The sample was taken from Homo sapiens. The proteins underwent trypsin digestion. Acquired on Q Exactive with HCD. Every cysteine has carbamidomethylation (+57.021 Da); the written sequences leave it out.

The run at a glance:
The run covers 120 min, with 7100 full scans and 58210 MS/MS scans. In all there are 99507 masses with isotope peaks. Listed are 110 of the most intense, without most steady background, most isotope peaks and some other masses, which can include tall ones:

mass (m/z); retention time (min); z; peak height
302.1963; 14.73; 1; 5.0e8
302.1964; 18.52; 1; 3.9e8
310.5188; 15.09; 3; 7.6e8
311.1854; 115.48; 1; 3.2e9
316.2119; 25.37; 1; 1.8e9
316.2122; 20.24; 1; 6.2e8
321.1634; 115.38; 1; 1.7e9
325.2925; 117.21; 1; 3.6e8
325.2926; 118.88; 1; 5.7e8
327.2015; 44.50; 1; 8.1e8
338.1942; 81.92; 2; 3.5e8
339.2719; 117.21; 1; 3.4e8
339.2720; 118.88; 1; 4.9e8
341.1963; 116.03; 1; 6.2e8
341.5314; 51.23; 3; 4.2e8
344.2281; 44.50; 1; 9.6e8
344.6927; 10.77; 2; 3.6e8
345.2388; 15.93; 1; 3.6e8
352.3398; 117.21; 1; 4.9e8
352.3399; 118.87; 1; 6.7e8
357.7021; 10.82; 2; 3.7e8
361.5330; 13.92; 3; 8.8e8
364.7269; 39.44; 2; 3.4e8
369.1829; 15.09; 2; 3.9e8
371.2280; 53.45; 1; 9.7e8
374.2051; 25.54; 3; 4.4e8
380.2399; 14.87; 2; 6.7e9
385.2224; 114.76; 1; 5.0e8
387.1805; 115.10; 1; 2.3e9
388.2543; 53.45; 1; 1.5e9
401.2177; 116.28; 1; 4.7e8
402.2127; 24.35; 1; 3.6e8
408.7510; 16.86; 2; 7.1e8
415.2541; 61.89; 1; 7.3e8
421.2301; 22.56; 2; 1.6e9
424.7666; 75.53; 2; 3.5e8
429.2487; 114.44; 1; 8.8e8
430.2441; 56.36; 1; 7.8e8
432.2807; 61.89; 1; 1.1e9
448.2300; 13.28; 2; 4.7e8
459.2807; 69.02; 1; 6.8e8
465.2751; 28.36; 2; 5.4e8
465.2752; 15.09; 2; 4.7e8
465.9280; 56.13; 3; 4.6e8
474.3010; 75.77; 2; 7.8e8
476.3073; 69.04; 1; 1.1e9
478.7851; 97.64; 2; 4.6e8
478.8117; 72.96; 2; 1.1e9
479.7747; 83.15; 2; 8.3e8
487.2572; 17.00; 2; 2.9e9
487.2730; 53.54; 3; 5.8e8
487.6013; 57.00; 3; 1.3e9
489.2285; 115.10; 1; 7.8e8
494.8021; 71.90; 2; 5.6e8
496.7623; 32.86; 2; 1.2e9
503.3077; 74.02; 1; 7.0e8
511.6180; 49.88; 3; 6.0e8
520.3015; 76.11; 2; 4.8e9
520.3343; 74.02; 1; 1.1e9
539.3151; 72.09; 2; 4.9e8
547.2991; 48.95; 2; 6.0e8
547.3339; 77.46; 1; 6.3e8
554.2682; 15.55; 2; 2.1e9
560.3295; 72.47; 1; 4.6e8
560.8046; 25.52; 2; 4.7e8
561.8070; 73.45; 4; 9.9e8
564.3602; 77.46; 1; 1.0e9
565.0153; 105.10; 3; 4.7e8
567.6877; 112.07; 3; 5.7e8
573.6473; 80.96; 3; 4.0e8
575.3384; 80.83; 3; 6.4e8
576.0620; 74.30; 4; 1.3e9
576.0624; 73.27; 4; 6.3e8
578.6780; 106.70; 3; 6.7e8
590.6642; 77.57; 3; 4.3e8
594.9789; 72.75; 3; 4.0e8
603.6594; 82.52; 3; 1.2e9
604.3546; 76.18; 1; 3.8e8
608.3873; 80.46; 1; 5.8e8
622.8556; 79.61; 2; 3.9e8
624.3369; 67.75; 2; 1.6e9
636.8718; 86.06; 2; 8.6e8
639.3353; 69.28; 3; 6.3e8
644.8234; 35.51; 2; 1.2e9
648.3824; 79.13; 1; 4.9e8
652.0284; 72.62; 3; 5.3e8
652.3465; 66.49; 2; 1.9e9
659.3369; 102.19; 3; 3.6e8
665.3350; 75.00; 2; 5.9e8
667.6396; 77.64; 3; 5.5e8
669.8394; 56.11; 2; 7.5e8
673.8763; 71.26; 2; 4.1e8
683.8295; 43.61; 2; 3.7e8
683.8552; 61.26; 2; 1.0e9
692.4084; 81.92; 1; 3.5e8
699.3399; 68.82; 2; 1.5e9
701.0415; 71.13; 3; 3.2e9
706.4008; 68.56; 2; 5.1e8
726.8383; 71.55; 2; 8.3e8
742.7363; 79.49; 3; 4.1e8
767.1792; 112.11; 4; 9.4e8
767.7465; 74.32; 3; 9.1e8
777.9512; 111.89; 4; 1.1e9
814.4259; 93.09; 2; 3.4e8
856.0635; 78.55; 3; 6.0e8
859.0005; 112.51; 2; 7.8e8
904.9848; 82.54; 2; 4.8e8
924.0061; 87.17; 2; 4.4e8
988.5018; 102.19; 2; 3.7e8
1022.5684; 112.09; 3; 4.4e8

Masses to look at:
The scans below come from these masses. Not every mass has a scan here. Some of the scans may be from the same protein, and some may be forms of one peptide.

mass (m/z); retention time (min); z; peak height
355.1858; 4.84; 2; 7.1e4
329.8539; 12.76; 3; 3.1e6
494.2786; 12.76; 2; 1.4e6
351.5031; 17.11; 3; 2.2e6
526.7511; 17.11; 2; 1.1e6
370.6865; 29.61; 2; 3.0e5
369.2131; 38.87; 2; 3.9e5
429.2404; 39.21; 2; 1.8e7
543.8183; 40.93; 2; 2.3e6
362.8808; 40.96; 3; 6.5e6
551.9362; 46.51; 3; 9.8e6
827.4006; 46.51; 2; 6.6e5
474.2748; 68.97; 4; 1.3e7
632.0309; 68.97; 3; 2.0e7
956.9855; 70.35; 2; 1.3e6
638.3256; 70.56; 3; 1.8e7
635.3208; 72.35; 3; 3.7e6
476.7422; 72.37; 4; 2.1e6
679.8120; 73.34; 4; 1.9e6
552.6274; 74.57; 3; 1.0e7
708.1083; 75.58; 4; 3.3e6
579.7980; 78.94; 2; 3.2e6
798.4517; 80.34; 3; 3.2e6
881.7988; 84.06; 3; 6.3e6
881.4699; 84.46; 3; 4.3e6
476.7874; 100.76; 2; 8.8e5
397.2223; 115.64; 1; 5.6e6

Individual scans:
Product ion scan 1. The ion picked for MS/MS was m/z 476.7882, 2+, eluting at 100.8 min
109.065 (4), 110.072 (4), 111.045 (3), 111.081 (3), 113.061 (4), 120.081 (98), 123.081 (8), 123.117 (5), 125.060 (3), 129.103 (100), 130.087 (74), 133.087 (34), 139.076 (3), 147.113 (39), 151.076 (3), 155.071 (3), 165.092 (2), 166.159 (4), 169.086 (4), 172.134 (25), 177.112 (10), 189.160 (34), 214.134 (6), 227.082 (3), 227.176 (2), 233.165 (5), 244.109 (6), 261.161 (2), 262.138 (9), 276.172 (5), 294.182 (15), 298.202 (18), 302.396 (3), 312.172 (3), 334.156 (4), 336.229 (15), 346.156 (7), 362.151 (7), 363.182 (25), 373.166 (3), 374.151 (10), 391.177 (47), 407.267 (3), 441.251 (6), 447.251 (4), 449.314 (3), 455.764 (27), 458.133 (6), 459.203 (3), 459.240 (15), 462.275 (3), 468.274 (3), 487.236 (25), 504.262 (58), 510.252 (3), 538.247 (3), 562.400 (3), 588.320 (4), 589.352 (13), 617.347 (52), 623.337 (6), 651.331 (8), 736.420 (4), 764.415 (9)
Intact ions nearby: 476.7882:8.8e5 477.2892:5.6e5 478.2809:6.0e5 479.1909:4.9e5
Proposed sequence: no reliable match

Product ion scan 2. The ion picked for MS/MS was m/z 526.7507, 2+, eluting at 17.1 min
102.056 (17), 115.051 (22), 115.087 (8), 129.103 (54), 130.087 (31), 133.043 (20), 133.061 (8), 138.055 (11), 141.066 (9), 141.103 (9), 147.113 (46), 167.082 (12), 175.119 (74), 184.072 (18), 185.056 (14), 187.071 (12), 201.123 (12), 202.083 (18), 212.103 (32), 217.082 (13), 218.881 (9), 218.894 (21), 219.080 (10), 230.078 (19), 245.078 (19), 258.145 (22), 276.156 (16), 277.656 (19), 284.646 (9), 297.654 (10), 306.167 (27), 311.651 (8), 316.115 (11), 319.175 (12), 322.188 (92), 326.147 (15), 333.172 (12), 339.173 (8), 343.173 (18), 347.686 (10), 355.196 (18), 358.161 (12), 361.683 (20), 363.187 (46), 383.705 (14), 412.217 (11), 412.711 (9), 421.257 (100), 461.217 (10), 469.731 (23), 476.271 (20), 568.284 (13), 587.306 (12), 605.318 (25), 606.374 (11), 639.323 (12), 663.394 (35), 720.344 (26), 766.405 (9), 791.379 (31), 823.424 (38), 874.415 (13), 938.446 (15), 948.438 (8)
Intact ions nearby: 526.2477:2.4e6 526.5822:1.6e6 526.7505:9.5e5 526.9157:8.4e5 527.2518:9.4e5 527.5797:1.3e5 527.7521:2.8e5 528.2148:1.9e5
Proposed sequence: NDCK(+114.04)VFR (confidence 0.99)
Protein: Probable ribosome biogenesis protein RLP24 (RSL24D1, Q9UHA3)
Peak identities: y3 421.26, y2 322.19, y1 175.12, y5 823.42, y4 663.39, y6^2 469.73, imm(C(cam)) 133.04, b2 230.08, a2 202.08, y6 938.45, y5^2 412.22, y6-17^2 461.22

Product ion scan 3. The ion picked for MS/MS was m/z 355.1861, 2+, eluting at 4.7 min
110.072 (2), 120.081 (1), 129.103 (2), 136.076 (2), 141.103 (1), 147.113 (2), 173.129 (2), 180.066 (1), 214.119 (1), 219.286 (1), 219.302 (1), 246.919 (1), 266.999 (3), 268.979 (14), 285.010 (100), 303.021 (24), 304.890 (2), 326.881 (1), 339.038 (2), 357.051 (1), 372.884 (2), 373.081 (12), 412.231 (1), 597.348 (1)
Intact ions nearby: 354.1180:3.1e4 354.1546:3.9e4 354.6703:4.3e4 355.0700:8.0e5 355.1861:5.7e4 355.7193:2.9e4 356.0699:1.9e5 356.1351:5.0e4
Proposed sequence: none found

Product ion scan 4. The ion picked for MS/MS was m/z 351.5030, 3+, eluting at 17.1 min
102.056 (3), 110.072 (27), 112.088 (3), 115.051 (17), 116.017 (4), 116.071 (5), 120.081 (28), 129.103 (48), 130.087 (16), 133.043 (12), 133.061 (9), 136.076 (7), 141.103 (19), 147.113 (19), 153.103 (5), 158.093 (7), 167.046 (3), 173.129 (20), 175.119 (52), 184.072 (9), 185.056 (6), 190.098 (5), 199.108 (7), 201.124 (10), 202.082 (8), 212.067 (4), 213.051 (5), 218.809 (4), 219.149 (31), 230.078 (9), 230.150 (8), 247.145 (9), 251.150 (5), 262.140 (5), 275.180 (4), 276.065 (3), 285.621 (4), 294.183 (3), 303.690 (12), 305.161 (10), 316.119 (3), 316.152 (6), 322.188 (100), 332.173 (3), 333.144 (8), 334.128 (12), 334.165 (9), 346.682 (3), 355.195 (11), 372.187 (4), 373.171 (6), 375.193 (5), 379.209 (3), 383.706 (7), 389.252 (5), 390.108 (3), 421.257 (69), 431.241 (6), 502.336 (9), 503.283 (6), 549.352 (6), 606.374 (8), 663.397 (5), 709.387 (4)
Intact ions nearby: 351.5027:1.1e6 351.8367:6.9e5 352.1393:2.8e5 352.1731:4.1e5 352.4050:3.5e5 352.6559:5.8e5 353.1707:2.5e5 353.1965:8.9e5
The same neutral mass as scan 2, in a different charge state and at about the same time. Recurring here: scan 2's b2, y1, y2, y3 and y4.
Proposed sequence: NDCK(+114.04)VFR (confidence 0.99)
Protein: Probable ribosome biogenesis protein RLP24 (RSL24D1, Q9UHA3)
Peak identities: y2 322.19, y3 421.26, y1 175.12, imm(F) 120.08, imm(C(cam)) 133.04, y2-17 305.16, b2 230.08, a2 202.08, y1-17 158.09, y4 663.40, b2-17 213.05, b2-18 212.07, imm(R-17) 112.09, b3 390.11

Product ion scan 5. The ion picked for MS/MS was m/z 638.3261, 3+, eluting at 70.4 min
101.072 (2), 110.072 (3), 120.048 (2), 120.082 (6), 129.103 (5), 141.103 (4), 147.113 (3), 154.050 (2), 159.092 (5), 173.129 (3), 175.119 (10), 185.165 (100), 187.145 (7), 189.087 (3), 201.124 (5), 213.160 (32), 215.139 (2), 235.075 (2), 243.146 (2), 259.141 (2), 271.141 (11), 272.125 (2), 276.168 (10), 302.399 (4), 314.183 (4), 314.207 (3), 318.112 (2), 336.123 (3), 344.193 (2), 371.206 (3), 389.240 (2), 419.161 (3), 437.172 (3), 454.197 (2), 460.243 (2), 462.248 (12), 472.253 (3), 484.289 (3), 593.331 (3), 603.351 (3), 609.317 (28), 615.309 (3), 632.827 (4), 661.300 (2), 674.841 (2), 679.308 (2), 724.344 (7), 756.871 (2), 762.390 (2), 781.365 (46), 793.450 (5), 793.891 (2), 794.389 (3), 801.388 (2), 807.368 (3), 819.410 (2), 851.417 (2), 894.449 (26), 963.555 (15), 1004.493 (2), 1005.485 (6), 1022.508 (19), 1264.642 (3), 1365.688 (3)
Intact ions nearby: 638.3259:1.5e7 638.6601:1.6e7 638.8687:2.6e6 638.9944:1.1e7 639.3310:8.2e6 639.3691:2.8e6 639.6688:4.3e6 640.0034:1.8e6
Proposed sequence: LVTSM(+15.99)TK(+114.04)QLGDFWTR (confidence 0.99)
Protein: Laminin subunit beta-3 (LAMB3, Q13751)
Peak identities: a2 185.17, y6 781.37, b2 213.16, y4 609.32, y7 894.45, y8 1022.51, y3 462.25, y2 276.17, y1 175.12, y5 724.34, imm(F) 120.08, y8-17 1005.49, VT internal 201.12, imm(W) 159.09, y9^2 632.83, VT-28 internal 173.13, K(+114.04)QL internal 484.29, y10 1365.69, TSM(+15.99)T internal 437.17, K(+114.04)Q internal 371.21, b3 314.21, TK(+114.04)Q internal 472.25, TSM(+15.99) internal 336.12, TS internal 189.09, y9 1264.64, imm(Q) 101.07, y2-17 259.14, b13^2 819.41, y11^2 756.87, y10-17^2 674.84, y8-18 1004.49, SM(+15.99) internal 235.08, TSM(+15.99)-18 internal 318.11, TK(+114.04) internal 344.19

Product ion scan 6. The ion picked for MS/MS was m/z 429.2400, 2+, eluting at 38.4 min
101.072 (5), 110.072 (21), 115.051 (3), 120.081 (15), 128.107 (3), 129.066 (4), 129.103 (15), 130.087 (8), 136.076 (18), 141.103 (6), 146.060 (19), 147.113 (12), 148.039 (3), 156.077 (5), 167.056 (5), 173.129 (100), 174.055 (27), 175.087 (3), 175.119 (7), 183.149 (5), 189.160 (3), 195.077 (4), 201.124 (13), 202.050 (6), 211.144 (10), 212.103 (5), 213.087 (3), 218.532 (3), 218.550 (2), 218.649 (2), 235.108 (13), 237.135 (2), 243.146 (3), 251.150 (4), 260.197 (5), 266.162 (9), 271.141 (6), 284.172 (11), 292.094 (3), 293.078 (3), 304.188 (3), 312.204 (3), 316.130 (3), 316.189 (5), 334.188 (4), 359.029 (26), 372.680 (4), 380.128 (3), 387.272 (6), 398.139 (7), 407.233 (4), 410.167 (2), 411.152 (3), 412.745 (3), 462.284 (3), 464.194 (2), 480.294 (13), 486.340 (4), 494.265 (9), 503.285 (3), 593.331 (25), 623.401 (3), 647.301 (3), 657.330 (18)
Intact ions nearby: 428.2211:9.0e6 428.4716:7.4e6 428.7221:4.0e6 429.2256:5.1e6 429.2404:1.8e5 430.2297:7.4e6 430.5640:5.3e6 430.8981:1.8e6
Proposed sequence: no peptide assigned

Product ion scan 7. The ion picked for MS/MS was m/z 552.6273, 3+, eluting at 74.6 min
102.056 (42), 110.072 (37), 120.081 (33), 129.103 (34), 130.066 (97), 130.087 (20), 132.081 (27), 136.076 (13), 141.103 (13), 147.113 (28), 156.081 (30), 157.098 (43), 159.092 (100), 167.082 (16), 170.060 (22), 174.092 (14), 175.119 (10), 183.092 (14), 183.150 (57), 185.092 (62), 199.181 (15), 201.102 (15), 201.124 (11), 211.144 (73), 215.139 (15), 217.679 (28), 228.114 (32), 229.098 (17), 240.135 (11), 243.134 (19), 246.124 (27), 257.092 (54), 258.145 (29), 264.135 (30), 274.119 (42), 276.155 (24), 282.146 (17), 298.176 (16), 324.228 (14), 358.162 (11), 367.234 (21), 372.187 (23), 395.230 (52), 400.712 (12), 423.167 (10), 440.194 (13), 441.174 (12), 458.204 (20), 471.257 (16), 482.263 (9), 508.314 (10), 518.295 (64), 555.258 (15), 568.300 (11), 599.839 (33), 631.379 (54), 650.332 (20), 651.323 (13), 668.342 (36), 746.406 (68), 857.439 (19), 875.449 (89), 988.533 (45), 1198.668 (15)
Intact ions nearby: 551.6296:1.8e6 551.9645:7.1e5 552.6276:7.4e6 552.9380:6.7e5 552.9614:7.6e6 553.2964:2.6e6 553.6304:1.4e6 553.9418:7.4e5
Proposed sequence: WSPSPLIEDLK(+114.04)EK (confidence 0.99)
Protein: Acyl-CoA dehydrogenase family member 10 (ACAD10, Q6JQN1)
Peak identities: imm(W) 159.09, y6 875.45, PL internal 211.14, y5 746.41, y3 518.30, SP internal 185.09, PL-28 internal 183.15, y4 631.38, PSPL internal 395.23, y7 988.53, SP-28 internal 157.10, b2 274.12, imm(E) 102.06, b6 668.34, y1-18 129.10, y9^2 599.84, PSP-18 internal 264.14, y2-18 258.15, y1 147.11, a2 246.12, y2 276.16, K(+114.04)E internal 372.19, b4 458.20, b6-18 650.33, y1-17 130.09, y6-18 857.44, IE internal 243.13, PSP internal 282.15, SP-18 internal 167.08, DLK(+114.04) internal 471.26, SPL internal 298.18, IE-28 internal 215.14, y9 1198.67, b5 555.26, PLI internal 324.23, b4-18 440.19, IED internal 358.16, PLIED internal 568.30, PSPLI internal 508.31

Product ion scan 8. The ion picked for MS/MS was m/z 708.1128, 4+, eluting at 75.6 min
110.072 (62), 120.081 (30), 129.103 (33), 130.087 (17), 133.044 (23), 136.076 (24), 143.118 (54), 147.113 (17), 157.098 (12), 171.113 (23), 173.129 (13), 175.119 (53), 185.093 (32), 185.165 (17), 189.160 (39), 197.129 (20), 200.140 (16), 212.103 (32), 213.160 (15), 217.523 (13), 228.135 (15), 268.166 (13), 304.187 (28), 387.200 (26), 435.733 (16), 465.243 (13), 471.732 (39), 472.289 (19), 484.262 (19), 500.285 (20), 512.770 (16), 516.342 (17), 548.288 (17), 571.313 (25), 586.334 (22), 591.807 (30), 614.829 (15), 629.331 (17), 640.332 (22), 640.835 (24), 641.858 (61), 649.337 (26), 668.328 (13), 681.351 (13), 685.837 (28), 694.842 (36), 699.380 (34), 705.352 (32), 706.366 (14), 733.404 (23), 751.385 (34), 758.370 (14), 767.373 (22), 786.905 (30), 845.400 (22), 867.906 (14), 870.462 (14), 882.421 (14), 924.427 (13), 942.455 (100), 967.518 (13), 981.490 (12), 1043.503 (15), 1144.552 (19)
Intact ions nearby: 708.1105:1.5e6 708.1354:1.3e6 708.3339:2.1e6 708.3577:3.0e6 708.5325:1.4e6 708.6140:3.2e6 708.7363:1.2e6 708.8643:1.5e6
Proposed sequence: PNISAHHISLASCLALTTPSEELPDR (confidence 0.99)
Protein: A-kinase anchor protein 1, mitochondrial (AKAP1, Q92667)
Peak identities: y8 942.46, imm(H) 110.07, y1 175.12, y8^2 471.73, b13^2 694.84, b14^2 751.39, b2 212.10, PS internal 185.09, b15^2 786.91, b13-18^2 685.84, y3 387.20, b11^2 571.31, imm(C(cam)) 133.04, y7 845.40, y4 500.29, y10 1144.55, y5 629.33, NI-28 internal 200.14, b8^2 435.73, NI internal 228.14, b12^2 614.83, y9 1043.50, b8 870.46, y6 758.37, b5-18 465.24, PS-28 internal 157.10

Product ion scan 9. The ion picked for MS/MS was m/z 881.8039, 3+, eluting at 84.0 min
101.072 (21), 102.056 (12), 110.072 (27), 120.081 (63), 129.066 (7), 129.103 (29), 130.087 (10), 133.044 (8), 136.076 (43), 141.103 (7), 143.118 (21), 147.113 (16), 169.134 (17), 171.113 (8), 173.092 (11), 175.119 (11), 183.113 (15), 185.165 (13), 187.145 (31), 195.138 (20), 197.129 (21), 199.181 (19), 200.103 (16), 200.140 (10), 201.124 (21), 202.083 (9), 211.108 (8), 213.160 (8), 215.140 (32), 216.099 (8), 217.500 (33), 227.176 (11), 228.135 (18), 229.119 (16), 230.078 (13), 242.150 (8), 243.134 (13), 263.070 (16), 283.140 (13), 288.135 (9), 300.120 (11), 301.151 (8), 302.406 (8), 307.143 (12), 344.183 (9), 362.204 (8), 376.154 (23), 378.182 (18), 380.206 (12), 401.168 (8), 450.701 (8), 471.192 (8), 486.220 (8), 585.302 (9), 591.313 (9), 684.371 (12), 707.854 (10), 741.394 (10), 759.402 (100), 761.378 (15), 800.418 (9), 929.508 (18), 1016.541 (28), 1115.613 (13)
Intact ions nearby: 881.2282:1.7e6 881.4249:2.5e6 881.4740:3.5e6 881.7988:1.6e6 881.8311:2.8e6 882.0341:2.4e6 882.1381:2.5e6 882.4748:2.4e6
Proposed sequence: LN(+0.98)GGK(+114.04)VQLNLM(+15.99)DLVSGIPATQSQK isolated at M+1 (confidence 0.90)
Protein: Laminin subunit beta-3 (LAMB3, Q13751)
Peak identities: y7 759.40, y1-18 129.10, y10 1016.54, LM(+15.99)D internal 376.15, a2 201.12, imm(Q) 101.07, y9 929.51, y1 147.11, b2 229.12, ATQ-18 internal 283.14, y11 1115.61, N(+0.98)GG internal 230.08, b6 684.37, y7^2 380.21, y3-17^2 173.09, y1-17 130.09, b12^2 707.85, y7-18 741.39, y5 591.31, b5 585.30, ATQ internal 301.15, y3 362.20, b2-18 211.11

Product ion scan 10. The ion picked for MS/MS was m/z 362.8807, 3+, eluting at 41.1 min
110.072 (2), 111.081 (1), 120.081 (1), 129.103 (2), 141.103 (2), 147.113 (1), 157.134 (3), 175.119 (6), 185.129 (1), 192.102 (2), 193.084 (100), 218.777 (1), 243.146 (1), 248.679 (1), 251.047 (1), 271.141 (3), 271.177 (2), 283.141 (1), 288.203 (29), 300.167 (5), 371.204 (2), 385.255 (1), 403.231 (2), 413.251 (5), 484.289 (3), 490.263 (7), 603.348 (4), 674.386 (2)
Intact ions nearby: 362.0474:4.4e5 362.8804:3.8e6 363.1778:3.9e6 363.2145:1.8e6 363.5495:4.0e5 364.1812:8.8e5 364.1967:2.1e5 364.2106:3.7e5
Proposed sequence: GK(+114.04)IAISDIR (confidence 0.99)
Protein: Rhotekin-2 (RTKN2, Q8IZC4)
Peak identities: y2 288.20, y4 490.26, y1 175.12, b3 413.25, b2 300.17, y5 603.35, b4 484.29, y2-17 271.18, y3 403.23, y6 674.39, b2-17 283.14, a3 385.26

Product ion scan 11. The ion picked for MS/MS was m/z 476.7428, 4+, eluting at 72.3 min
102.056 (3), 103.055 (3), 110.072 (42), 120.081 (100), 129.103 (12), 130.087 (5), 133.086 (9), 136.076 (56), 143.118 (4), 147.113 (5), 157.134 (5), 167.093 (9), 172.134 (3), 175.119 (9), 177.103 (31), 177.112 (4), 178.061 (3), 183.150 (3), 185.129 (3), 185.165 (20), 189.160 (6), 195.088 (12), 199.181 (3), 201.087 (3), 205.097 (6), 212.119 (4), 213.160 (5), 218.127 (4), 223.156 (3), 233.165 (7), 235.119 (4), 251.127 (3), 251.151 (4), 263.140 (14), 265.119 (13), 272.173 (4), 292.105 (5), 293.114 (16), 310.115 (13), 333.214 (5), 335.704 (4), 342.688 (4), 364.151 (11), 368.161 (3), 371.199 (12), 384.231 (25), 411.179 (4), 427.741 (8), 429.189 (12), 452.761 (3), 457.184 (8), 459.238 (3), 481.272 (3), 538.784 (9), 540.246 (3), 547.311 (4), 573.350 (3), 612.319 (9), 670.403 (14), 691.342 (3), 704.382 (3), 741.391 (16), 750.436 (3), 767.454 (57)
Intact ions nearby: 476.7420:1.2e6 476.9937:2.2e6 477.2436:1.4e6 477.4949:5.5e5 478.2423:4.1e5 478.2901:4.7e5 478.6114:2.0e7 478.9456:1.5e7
Proposed sequence: GFYEALFDGHPPGK(+114.04)VR (confidence 0.99)
Protein: Isoform 2 of Elongation factor 1-delta (EEF1D, P29692-2)
Peak identities: imm(F) 120.08, y6 767.45, imm(Y) 136.08, imm(H) 110.07, a2 177.10, y6^2 384.23, YE internal 293.11, y5 670.40, YE-28 internal 265.12, DGH internal 310.12, GH internal 195.09, YEA internal 364.15, y9^2 538.78, y1 175.12, GH-28 internal 167.09, y10^2 612.32, FDGH internal 457.18, b2 205.10, AL-28 internal 157.13, HP internal 235.12, y5^2 335.70, b3 368.16, y8^2 481.27, AL internal 185.13, y7^2 452.76, EA internal 201.09, imm(E) 102.06, y4 573.35, y12^2 704.38

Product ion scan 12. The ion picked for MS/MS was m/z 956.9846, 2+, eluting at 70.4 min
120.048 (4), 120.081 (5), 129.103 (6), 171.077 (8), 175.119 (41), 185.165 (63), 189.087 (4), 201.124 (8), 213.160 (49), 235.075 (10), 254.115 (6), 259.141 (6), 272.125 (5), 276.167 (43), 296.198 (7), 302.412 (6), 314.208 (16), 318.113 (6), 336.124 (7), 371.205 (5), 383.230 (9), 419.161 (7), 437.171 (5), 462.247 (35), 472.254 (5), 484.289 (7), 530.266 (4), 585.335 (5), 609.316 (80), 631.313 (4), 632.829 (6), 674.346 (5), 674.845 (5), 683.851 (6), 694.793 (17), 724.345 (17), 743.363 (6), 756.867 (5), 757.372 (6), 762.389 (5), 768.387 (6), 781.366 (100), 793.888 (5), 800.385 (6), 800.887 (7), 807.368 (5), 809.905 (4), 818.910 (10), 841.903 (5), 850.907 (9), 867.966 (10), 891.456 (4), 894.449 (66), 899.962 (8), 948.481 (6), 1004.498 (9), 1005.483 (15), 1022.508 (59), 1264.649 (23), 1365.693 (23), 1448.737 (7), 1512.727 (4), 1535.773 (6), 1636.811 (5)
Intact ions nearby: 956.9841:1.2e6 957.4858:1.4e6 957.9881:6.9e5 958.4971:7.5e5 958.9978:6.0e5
The same neutral mass as scan 5, in a different charge state and at about the same time. Recurring here: that scan's y5, y6, y7, y8, y9, y9^2, y10 and y11^2.
Proposed sequence: LVTSM(+15.99)TK(+114.04)QLGDFWTR (confidence 0.99)
Protein: Laminin subunit beta-3 (LAMB3, Q13751)
Peak identities: y6 781.37, y4 609.32, y7 894.45, a2 185.17, y8 1022.51, b2 213.16, y2 276.17, y1 175.12, y3 462.25, y10 1365.69, y9 1264.65, y5 724.35, b3 314.21, y8-17 1005.48, y13-64^2 818.91, SM(+15.99) internal 235.08, y13^2 850.91, b4-18 383.23, y8-18 1004.50, TS-18 internal 171.08, VT internal 201.12, y12^2 isotope 800.89, b3-18 296.20, TSM(+15.99) internal 336.12, y11-64 1448.74, K(+114.04)QL internal 484.29, TSM(+15.99)-18 internal 318.11, y11^2 isotope 757.37, y12^2 800.39, y12-64 1535.77, y2-17 259.14, y12-64^2 768.39, y9^2 632.83, TK(+114.04)QL internal 585.34, TSM(+15.99)T internal 437.17, y13-18^2 841.90, y10-18^2 isotope 674.85, y10-18^2 674.35, TK(+114.04)Q internal 472.25, y11^2 756.87, K(+114.04)Q internal 371.21, imm(F) 120.08, y13-64 1636.81, TS internal 189.09, b6-18 631.31, b7 891.46, y11 1512.73, b5-18 530.27

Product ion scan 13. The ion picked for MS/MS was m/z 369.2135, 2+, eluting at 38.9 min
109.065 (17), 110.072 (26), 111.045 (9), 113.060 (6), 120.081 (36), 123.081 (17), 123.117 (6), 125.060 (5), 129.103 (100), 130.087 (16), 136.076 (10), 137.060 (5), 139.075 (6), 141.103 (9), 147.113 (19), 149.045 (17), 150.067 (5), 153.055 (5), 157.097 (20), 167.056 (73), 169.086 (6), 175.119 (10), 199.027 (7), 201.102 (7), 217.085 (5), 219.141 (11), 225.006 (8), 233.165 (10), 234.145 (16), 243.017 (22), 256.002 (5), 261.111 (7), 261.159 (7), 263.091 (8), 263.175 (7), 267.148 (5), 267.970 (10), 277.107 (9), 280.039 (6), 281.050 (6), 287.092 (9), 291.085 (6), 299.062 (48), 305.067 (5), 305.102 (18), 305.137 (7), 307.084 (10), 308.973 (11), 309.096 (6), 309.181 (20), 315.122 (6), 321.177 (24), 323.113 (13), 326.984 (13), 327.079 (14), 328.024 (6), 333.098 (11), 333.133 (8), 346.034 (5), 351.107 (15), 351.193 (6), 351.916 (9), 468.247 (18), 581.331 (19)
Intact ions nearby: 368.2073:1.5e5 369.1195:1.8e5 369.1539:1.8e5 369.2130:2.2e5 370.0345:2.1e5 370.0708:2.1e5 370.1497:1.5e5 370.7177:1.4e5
Proposed sequence: GVLFSSK (confidence 0.98)
Protein: A-kinase anchor protein 1, mitochondrial (AKAP1, Q92667)
Peak identities: a2 129.10, imm(F) 120.08, y3 321.18, b2 157.10, y1 147.11, y5 581.33, y4 468.25, y2 234.15, y1-17 130.09

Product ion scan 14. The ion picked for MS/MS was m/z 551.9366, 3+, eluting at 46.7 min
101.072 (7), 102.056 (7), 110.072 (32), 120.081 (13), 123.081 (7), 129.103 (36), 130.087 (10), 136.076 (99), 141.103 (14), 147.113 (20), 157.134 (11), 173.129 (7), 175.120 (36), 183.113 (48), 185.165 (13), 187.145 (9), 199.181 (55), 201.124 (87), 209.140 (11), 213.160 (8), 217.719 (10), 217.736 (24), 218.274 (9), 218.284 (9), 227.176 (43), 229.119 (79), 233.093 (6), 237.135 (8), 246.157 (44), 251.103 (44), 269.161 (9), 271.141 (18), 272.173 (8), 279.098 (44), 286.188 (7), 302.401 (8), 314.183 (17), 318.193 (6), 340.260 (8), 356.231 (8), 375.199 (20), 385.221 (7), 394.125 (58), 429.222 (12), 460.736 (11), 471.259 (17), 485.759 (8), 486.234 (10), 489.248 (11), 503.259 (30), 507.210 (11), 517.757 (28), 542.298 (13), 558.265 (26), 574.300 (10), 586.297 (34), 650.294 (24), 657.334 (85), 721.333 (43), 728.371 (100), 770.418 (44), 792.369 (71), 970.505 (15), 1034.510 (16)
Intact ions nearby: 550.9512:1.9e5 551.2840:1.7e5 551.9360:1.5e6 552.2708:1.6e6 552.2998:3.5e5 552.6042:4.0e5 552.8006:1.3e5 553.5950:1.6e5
Proposed sequence: IDYDLK(+114.04)AAM(+15.99)QEAR (confidence 0.99)
Protein: Epididymis-specific alpha-mannosidase (MAN2B2, Q9Y2E5)
Peak identities: y7-64 728.37, imm(Y) 136.08, a2 201.12, y6-64 657.33, b2 229.12, y7 792.37, DYD internal 394.13, y2 246.16, y6 721.33, y1 175.12, y5-64 586.30, y4 503.26, y8^2 517.76, y5 650.29, y3 375.20, DLK(+114.04) internal 471.26, y8 1034.51, y8-64 970.51, y9-64^2 542.30, b4 507.21, y9^2 574.30, y4-17 486.23, y8-64^2 485.76, K(+114.04)AA internal 385.22, imm(Q) 101.07, imm(E) 102.06

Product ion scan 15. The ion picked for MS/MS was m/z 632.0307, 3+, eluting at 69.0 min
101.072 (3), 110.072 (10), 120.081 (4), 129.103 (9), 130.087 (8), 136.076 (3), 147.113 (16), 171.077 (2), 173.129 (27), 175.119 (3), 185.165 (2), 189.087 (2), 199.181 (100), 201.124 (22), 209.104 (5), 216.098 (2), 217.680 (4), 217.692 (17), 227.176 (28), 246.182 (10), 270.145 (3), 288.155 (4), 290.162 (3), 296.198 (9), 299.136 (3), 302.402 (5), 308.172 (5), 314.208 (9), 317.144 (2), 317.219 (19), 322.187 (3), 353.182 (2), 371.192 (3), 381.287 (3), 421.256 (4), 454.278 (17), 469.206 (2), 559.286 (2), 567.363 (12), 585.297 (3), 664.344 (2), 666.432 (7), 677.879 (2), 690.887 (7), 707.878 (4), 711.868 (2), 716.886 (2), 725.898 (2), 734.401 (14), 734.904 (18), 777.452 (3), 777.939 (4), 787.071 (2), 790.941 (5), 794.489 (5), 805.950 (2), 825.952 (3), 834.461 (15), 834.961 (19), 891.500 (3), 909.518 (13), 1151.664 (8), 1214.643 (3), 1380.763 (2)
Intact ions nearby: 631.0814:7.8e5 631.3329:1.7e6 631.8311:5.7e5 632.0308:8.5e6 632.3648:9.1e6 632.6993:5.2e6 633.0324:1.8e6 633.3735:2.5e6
Proposed sequence: LLSLSTQK(+114.04)DQVLHAVK (confidence 0.99)
Protein: Rhotekin-2 (RTKN2, Q8IZC4)
Peak identities: a2 199.18, b2 227.18, LS-28 internal 173.13, LS internal 201.12, y14^2 isotope 834.96, y3 317.22, y12^2 isotope 734.90, y4 454.28, y1 147.11, y14^2 834.46, y12^2 734.40, y8 909.52, y5 567.36, y2 246.18, imm(H) 110.07, b3-18 296.20, y1-18 129.10, b3 314.21, y9 1151.66, y1-17 130.09, y11^2 690.89, y6 666.43, HA internal 209.10, y7 794.49, HAV internal 308.17, y13^2 790.94, SLS internal 288.16, VLHA internal 421.26, LHA internal 322.19, y8-18 891.50, SLS-18 internal 270.15, K(+114.04)DQV internal 585.30, STQ-18 internal 299.14, imm(Q) 101.07, y14-17^2 825.95, y11 1380.76, STQK(+114.04) internal 559.29, STQ internal 317.14, ST internal 189.09, ST-18 internal 171.08

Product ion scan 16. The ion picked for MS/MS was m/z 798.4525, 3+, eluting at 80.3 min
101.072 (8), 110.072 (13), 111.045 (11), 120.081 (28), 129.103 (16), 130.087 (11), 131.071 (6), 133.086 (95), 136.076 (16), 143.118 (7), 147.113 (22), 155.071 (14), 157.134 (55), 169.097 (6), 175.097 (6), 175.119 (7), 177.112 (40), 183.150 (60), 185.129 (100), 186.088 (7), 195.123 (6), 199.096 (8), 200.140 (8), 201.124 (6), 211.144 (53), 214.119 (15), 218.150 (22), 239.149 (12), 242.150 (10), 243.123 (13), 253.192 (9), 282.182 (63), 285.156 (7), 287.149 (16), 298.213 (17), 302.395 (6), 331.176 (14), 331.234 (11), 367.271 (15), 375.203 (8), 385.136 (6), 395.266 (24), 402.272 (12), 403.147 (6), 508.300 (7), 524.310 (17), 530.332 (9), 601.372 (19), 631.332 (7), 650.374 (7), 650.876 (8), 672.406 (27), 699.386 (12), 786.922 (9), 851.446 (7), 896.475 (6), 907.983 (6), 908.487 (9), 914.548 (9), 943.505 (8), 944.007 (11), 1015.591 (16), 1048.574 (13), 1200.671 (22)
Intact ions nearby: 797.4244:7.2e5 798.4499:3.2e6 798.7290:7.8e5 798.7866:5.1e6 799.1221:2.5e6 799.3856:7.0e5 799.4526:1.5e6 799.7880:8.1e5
Proposed sequence: ALIPLALEGTDVGQTK(+114.04)AAQALAK (confidence 0.99)
Protein: Protein unc-45 homolog A (UNC45A, Q9H3U1)
Peak identities: b2 185.13, PLA internal 282.18, IP-28 internal 183.15, a2 157.13, IP internal 211.14, y7 672.41, b4 395.27, y1 147.11, y2 218.15, y11 1200.67, y6 601.37, PLALE internal 524.31, b3 298.21, y9 1015.59, y1-18 129.10, a4 367.27, y20^2 1048.57, y20^3 699.39, y4 402.27, y18^2 isotope 944.01, y3 331.23, y1-17 130.09, y15^2 786.92, y8 914.55, y17^2 isotope 908.49, y5 530.33, imm(Q) 101.07, y18^2 943.51, y12^2 isotope 650.88, y2-18 200.14, y16^2 851.45, VGQ internal 285.16, y12^2 650.37, GQ internal 186.09, y9^2 508.30, y17^2 907.98, EGTD internal 403.15, y2-17 201.12

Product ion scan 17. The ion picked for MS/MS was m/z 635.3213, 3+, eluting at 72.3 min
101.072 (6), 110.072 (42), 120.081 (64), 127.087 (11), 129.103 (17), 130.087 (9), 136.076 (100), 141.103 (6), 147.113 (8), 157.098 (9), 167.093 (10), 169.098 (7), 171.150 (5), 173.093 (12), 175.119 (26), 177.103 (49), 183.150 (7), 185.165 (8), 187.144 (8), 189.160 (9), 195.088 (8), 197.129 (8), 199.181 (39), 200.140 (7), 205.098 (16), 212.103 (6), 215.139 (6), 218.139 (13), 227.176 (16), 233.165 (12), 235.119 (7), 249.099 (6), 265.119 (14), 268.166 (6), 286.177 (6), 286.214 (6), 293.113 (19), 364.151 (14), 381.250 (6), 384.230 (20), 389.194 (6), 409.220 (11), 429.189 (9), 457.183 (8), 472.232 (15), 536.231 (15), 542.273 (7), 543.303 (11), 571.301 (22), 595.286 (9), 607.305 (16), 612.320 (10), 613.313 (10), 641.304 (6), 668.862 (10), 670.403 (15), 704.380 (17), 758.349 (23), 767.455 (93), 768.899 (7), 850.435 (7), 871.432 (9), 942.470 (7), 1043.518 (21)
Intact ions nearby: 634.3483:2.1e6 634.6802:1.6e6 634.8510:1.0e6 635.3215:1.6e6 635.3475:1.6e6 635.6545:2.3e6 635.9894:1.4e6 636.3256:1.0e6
The same neutral mass as scan 11, at another charge and at about the same time. Recurring here: scan 11's b2, y1, y5, y6, y6^2, y10^2 and y12^2.
Proposed sequence: GFYEALFDGHPPGK(+114.04)VR (confidence 0.99)
Protein: Isoform 2 of Elongation factor 1-delta (EEF1D, P29692-2)
Peak identities: imm(Y) 136.08, y6 767.46, imm(F) 120.08, a2 177.10, imm(H) 110.07, y1 175.12, y6^2 384.23, YE internal 293.11, y12^2 704.38, b2 205.10, y5 670.40, YE-28 internal 265.12, YEA internal 364.15, y10^2 612.32, y11^2 668.86, GH-28 internal 167.09, GH internal 195.09, FDGH internal 457.18, y14^2 850.44, HP internal 235.12, y13^2 768.90, GHPP internal 389.19

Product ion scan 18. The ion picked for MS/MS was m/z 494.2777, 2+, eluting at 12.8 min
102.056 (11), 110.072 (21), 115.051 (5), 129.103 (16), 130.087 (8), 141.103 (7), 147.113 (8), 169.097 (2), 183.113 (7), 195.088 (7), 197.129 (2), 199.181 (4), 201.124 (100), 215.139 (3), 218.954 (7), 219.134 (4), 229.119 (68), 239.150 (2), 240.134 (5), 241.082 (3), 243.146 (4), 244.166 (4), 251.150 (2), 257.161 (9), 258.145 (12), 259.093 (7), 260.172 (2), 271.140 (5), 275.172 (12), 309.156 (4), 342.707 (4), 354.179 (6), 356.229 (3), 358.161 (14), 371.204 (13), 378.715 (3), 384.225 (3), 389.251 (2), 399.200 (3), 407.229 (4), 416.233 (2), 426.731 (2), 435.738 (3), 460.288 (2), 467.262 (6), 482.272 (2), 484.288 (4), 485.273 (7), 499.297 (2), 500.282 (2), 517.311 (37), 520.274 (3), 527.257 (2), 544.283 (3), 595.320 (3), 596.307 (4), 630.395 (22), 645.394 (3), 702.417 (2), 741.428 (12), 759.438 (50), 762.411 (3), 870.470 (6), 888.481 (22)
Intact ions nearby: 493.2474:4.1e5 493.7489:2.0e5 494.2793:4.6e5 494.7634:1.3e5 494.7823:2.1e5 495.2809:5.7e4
Proposed sequence: VEEIK(+114.04)QK (confidence 0.98)
Protein: Probable ribosome biogenesis protein RLP24 (RSL24D1, Q9UHA3) (or a close relative)
Peak identities: a2 201.12, b2 229.12, y5 759.44, y3 517.31, y6 888.48, y4 630.40, y1-18 129.10, b3 358.16, K(+114.04)Q internal 371.20, y5-18 741.43, y2 275.17, y2-17 258.15, imm(E) 102.06, y2-18 257.16, y1-17 130.09, y1 147.11, p-18^2 485.27, EE internal 259.09, y6-18 870.47, IK(+114.04)Q internal 484.29, IK(+114.04) internal 356.23, EE-18 internal 241.08, y6-18^2 435.74, y3-17 500.28, y3-18 499.30

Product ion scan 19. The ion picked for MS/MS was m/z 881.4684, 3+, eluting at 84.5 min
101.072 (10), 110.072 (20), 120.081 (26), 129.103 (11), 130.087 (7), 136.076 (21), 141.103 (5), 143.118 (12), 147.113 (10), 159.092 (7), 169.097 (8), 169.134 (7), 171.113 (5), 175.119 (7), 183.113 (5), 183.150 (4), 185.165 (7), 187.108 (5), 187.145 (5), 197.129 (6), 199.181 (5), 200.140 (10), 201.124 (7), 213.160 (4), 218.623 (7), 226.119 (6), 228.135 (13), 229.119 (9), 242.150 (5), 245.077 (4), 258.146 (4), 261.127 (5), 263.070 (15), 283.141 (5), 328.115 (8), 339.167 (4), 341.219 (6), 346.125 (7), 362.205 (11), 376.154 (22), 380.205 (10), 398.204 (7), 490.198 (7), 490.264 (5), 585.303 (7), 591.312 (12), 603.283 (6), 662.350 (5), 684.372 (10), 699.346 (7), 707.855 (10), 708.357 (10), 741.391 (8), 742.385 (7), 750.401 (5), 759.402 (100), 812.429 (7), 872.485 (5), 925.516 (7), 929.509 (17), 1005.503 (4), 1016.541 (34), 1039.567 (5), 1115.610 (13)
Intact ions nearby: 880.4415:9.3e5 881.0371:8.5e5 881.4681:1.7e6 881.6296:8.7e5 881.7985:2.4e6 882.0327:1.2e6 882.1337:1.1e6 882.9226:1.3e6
Proposed sequence: LN(+0.98)GGK(+114.04)VQLNLM(+15.99)DLVSGIPATQSQK (confidence 0.90)
Protein: Laminin subunit beta-3 (LAMB3, Q13751)
Peak identities: y7 759.40, y10 1016.54, LM(+15.99)D internal 376.15, y9 929.51, M(+15.99)D internal 263.07, VQ internal 228.14, y11 1115.61, y5 591.31, GI-28 internal 143.12, y1-18 129.10, y3 362.21, y7^2 380.21, imm(Q) 101.07, b12^2 isotope 708.36, VQ-28 internal 200.14, y1 147.11, b12^2 707.86, b6 684.37, b2 229.12, y7-18 741.39, PA internal 169.10, b8 925.52, NLM(+15.99)D internal 490.20, a2 201.12, b7-17^2 398.20, b5 585.30, LV-28 internal 185.17, b7 812.43, y1-17 130.09, b12-17^2 699.35, VQL internal 341.22, y4 490.26, PA-28 internal 141.10, y8 872.49, QL internal 242.15, LM(+15.99) internal 261.13, GI internal 171.11, y6 662.35, VS internal 187.11, b9 1039.57, a3 258.15, LV internal 213.16

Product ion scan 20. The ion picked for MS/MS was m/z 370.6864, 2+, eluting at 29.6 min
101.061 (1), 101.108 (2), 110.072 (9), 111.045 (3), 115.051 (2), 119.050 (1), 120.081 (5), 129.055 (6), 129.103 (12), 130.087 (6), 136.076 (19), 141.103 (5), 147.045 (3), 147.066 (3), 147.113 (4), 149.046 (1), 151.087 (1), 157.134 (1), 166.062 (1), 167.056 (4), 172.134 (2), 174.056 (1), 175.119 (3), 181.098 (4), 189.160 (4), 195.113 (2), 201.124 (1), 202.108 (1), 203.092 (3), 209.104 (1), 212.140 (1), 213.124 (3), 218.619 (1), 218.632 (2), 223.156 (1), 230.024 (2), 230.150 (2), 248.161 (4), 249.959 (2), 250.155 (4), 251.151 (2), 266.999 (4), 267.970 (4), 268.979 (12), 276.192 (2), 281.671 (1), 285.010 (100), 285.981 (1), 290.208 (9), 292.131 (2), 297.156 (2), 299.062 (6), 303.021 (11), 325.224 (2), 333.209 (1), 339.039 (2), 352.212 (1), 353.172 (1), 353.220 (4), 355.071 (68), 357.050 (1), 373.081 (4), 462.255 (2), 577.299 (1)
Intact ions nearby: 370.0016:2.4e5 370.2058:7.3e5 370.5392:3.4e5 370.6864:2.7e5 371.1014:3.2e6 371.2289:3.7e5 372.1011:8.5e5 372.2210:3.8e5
Proposed sequence: unidentified

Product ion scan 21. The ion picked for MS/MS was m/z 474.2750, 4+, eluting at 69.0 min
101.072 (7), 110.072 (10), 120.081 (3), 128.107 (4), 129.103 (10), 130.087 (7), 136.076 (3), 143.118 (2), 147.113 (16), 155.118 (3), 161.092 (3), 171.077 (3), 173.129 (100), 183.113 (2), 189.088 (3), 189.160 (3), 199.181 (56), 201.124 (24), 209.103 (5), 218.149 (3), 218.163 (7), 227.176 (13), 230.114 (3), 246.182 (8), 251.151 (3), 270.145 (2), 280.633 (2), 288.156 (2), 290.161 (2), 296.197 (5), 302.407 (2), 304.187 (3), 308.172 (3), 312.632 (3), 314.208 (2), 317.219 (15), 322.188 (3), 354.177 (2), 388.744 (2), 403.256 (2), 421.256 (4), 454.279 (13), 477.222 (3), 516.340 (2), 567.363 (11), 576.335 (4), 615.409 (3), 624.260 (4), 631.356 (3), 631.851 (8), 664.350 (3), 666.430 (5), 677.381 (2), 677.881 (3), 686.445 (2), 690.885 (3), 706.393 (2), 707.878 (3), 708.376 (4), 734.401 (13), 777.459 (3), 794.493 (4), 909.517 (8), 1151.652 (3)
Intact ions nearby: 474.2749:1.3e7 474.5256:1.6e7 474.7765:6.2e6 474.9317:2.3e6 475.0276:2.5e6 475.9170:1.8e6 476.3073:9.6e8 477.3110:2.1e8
Same neutral mass as scan 15, in a different charge state and at about the same time. Shared peaks include scan 15's y4, y5, y6, y7, y8, y9, y11^2 and y12^2.
Proposed sequence: LLSLSTQK(+114.04)DQVLHAVK (confidence 0.99)
Protein: Rhotekin-2 (RTKN2, Q8IZC4)
Peak identities: LS-28 internal 173.13, a2 199.18, LS internal 201.12, y1 147.11, y3 317.22, b2 227.18, y12^2 734.40, y4 454.28, y5 567.36, y1-18 129.10, imm(H) 110.07, y10-17^2 631.85, y2 246.18, y8 909.52, y1-17 130.09, imm(Q) 101.07, HA internal 209.10, y6 666.43, b3-18 296.20, VLHA internal 421.26, y7 794.49, y9^2 576.34, ST-28 internal 161.09, LHA internal 322.19, y10-18^2 631.36, ST-18 internal 171.08, y7-17 777.46, y11^2 690.89, y9 1151.65, TQ internal 230.11, ST internal 189.09, HAV internal 308.17, LH internal 251.15, SLS internal 288.16, b3 314.21, LS-18 internal 183.11, SLS-18 internal 270.15

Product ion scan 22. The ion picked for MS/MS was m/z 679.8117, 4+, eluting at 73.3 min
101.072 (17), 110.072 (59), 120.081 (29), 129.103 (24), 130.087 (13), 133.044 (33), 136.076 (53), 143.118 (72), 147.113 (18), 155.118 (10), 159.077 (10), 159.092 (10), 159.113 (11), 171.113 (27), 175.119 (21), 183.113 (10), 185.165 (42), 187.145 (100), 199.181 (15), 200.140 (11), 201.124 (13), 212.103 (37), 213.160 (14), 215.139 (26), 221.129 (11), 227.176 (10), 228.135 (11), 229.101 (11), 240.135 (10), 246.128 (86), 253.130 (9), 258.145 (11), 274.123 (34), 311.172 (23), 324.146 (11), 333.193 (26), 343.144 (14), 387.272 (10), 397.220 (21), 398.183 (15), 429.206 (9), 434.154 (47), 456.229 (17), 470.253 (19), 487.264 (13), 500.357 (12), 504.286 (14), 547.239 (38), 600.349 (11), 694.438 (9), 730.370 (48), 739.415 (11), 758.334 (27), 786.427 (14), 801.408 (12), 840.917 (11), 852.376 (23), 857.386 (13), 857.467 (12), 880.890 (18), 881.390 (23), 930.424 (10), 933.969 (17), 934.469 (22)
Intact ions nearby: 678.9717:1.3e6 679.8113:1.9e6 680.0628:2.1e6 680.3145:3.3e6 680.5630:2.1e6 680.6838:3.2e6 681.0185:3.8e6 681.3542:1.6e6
Proposed sequence: CLCLPNVVGPK(+114.04)CDQCAPYHWK (confidence 0.99)
Protein: Laminin subunit beta-3 (LAMB3, Q13751)
Peak identities: a2 246.13, imm(H) 110.07, imm(Y) 136.08, y5 730.37, b3 434.15, b4 547.24, PN internal 212.10, b2 274.12, a1 133.04, b6 758.33, y2 333.19, y1-18 129.10, PNV internal 311.17, y12^2 852.38, y13^2 isotope 881.39, GPK(+114.04) internal 397.22, y3 470.25, y1 147.11, y13^2 880.89, imm(Q) 101.07, PYH internal 398.18, y1-17 130.09, y6 801.41, HW internal 324.15, imm(W) 159.09, y14^2 930.42

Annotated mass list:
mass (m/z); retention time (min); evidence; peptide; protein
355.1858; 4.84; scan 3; not assigned; -
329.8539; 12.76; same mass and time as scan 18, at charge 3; VEEIK(+114.04)QK; RSL24D1 (or a close relative)
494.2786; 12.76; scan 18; VEEIK(+114.04)QK; RSL24D1 (or a close relative)
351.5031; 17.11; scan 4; NDCK(+114.04)VFR; RSL24D1
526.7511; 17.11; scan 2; NDCK(+114.04)VFR; RSL24D1
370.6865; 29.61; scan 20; not assigned; -
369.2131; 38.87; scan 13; GVLFSSK; AKAP1
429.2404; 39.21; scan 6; not assigned; -
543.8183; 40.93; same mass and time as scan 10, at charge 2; GK(+114.04)IAISDIR; RTKN2
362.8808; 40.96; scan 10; GK(+114.04)IAISDIR; RTKN2
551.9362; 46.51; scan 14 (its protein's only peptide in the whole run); IDYDLK(+114.04)AAM(+15.99)QEAR; MAN2B2 (rests on one peptide)
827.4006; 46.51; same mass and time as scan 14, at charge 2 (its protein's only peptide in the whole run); IDYDLK(+114.04)AAM(+15.99)QEAR; MAN2B2 (rests on one peptide)
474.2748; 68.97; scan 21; LLSLSTQK(+114.04)DQVLHAVK; RTKN2
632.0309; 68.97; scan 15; LLSLSTQK(+114.04)DQVLHAVK; RTKN2
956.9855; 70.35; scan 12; LVTSM(+15.99)TK(+114.04)QLGDFWTR; LAMB3
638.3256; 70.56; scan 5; LVTSM(+15.99)TK(+114.04)QLGDFWTR; LAMB3
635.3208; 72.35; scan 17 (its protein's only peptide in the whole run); GFYEALFDGHPPGK(+114.04)VR; EEF1D (rests on one peptide)
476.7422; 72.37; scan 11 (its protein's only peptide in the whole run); GFYEALFDGHPPGK(+114.04)VR; EEF1D (rests on one peptide)
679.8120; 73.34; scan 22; CLCLPNVVGPK(+114.04)CDQCAPYHWK; LAMB3
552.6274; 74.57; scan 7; WSPSPLIEDLK(+114.04)EK; ACAD10
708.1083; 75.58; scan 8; PNISAHHISLASCLALTTPSEELPDR; AKAP1
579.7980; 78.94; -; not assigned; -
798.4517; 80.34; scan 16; ALIPLALEGTDVGQTK(+114.04)AAQALAK; UNC45A
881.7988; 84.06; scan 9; LN(+0.98)GGK(+114.04)VQLNLM(+15.99)DLVSGIPATQSQK isolated at M+1; LAMB3
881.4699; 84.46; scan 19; LN(+0.98)GGK(+114.04)VQLNLM(+15.99)DLVSGIPATQSQK; LAMB3
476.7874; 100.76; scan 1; not assigned; -
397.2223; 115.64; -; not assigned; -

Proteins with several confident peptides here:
- Scans 2, 4 and 18: 2 peptides of Probable ribosome biogenesis protein RLP24 (RSL24D1, Q9UHA3). These scans cover residues 24-30 and 96-102 of its 163 residues. 1 of the peptides could also come from a close relative.
- Scans 5, 9, 12, 19 and 22: 3 peptides of Laminin subunit beta-3 (LAMB3, Q13751). These scans cover residues 184-207, 451-471 and 1028-1042 of its 1172 residues.
- Scans 8 and 13: 2 peptides of A-kinase anchor protein 1, mitochondrial (AKAP1, Q92667). These scans cover residues 154-160 and 452-477 of its 903 residues.
- Scans 10, 15 and 21: 2 peptides of Rhotekin-2 (RTKN2, Q8IZC4). These scans cover residues 41-56 and 100-108 of its 609 residues.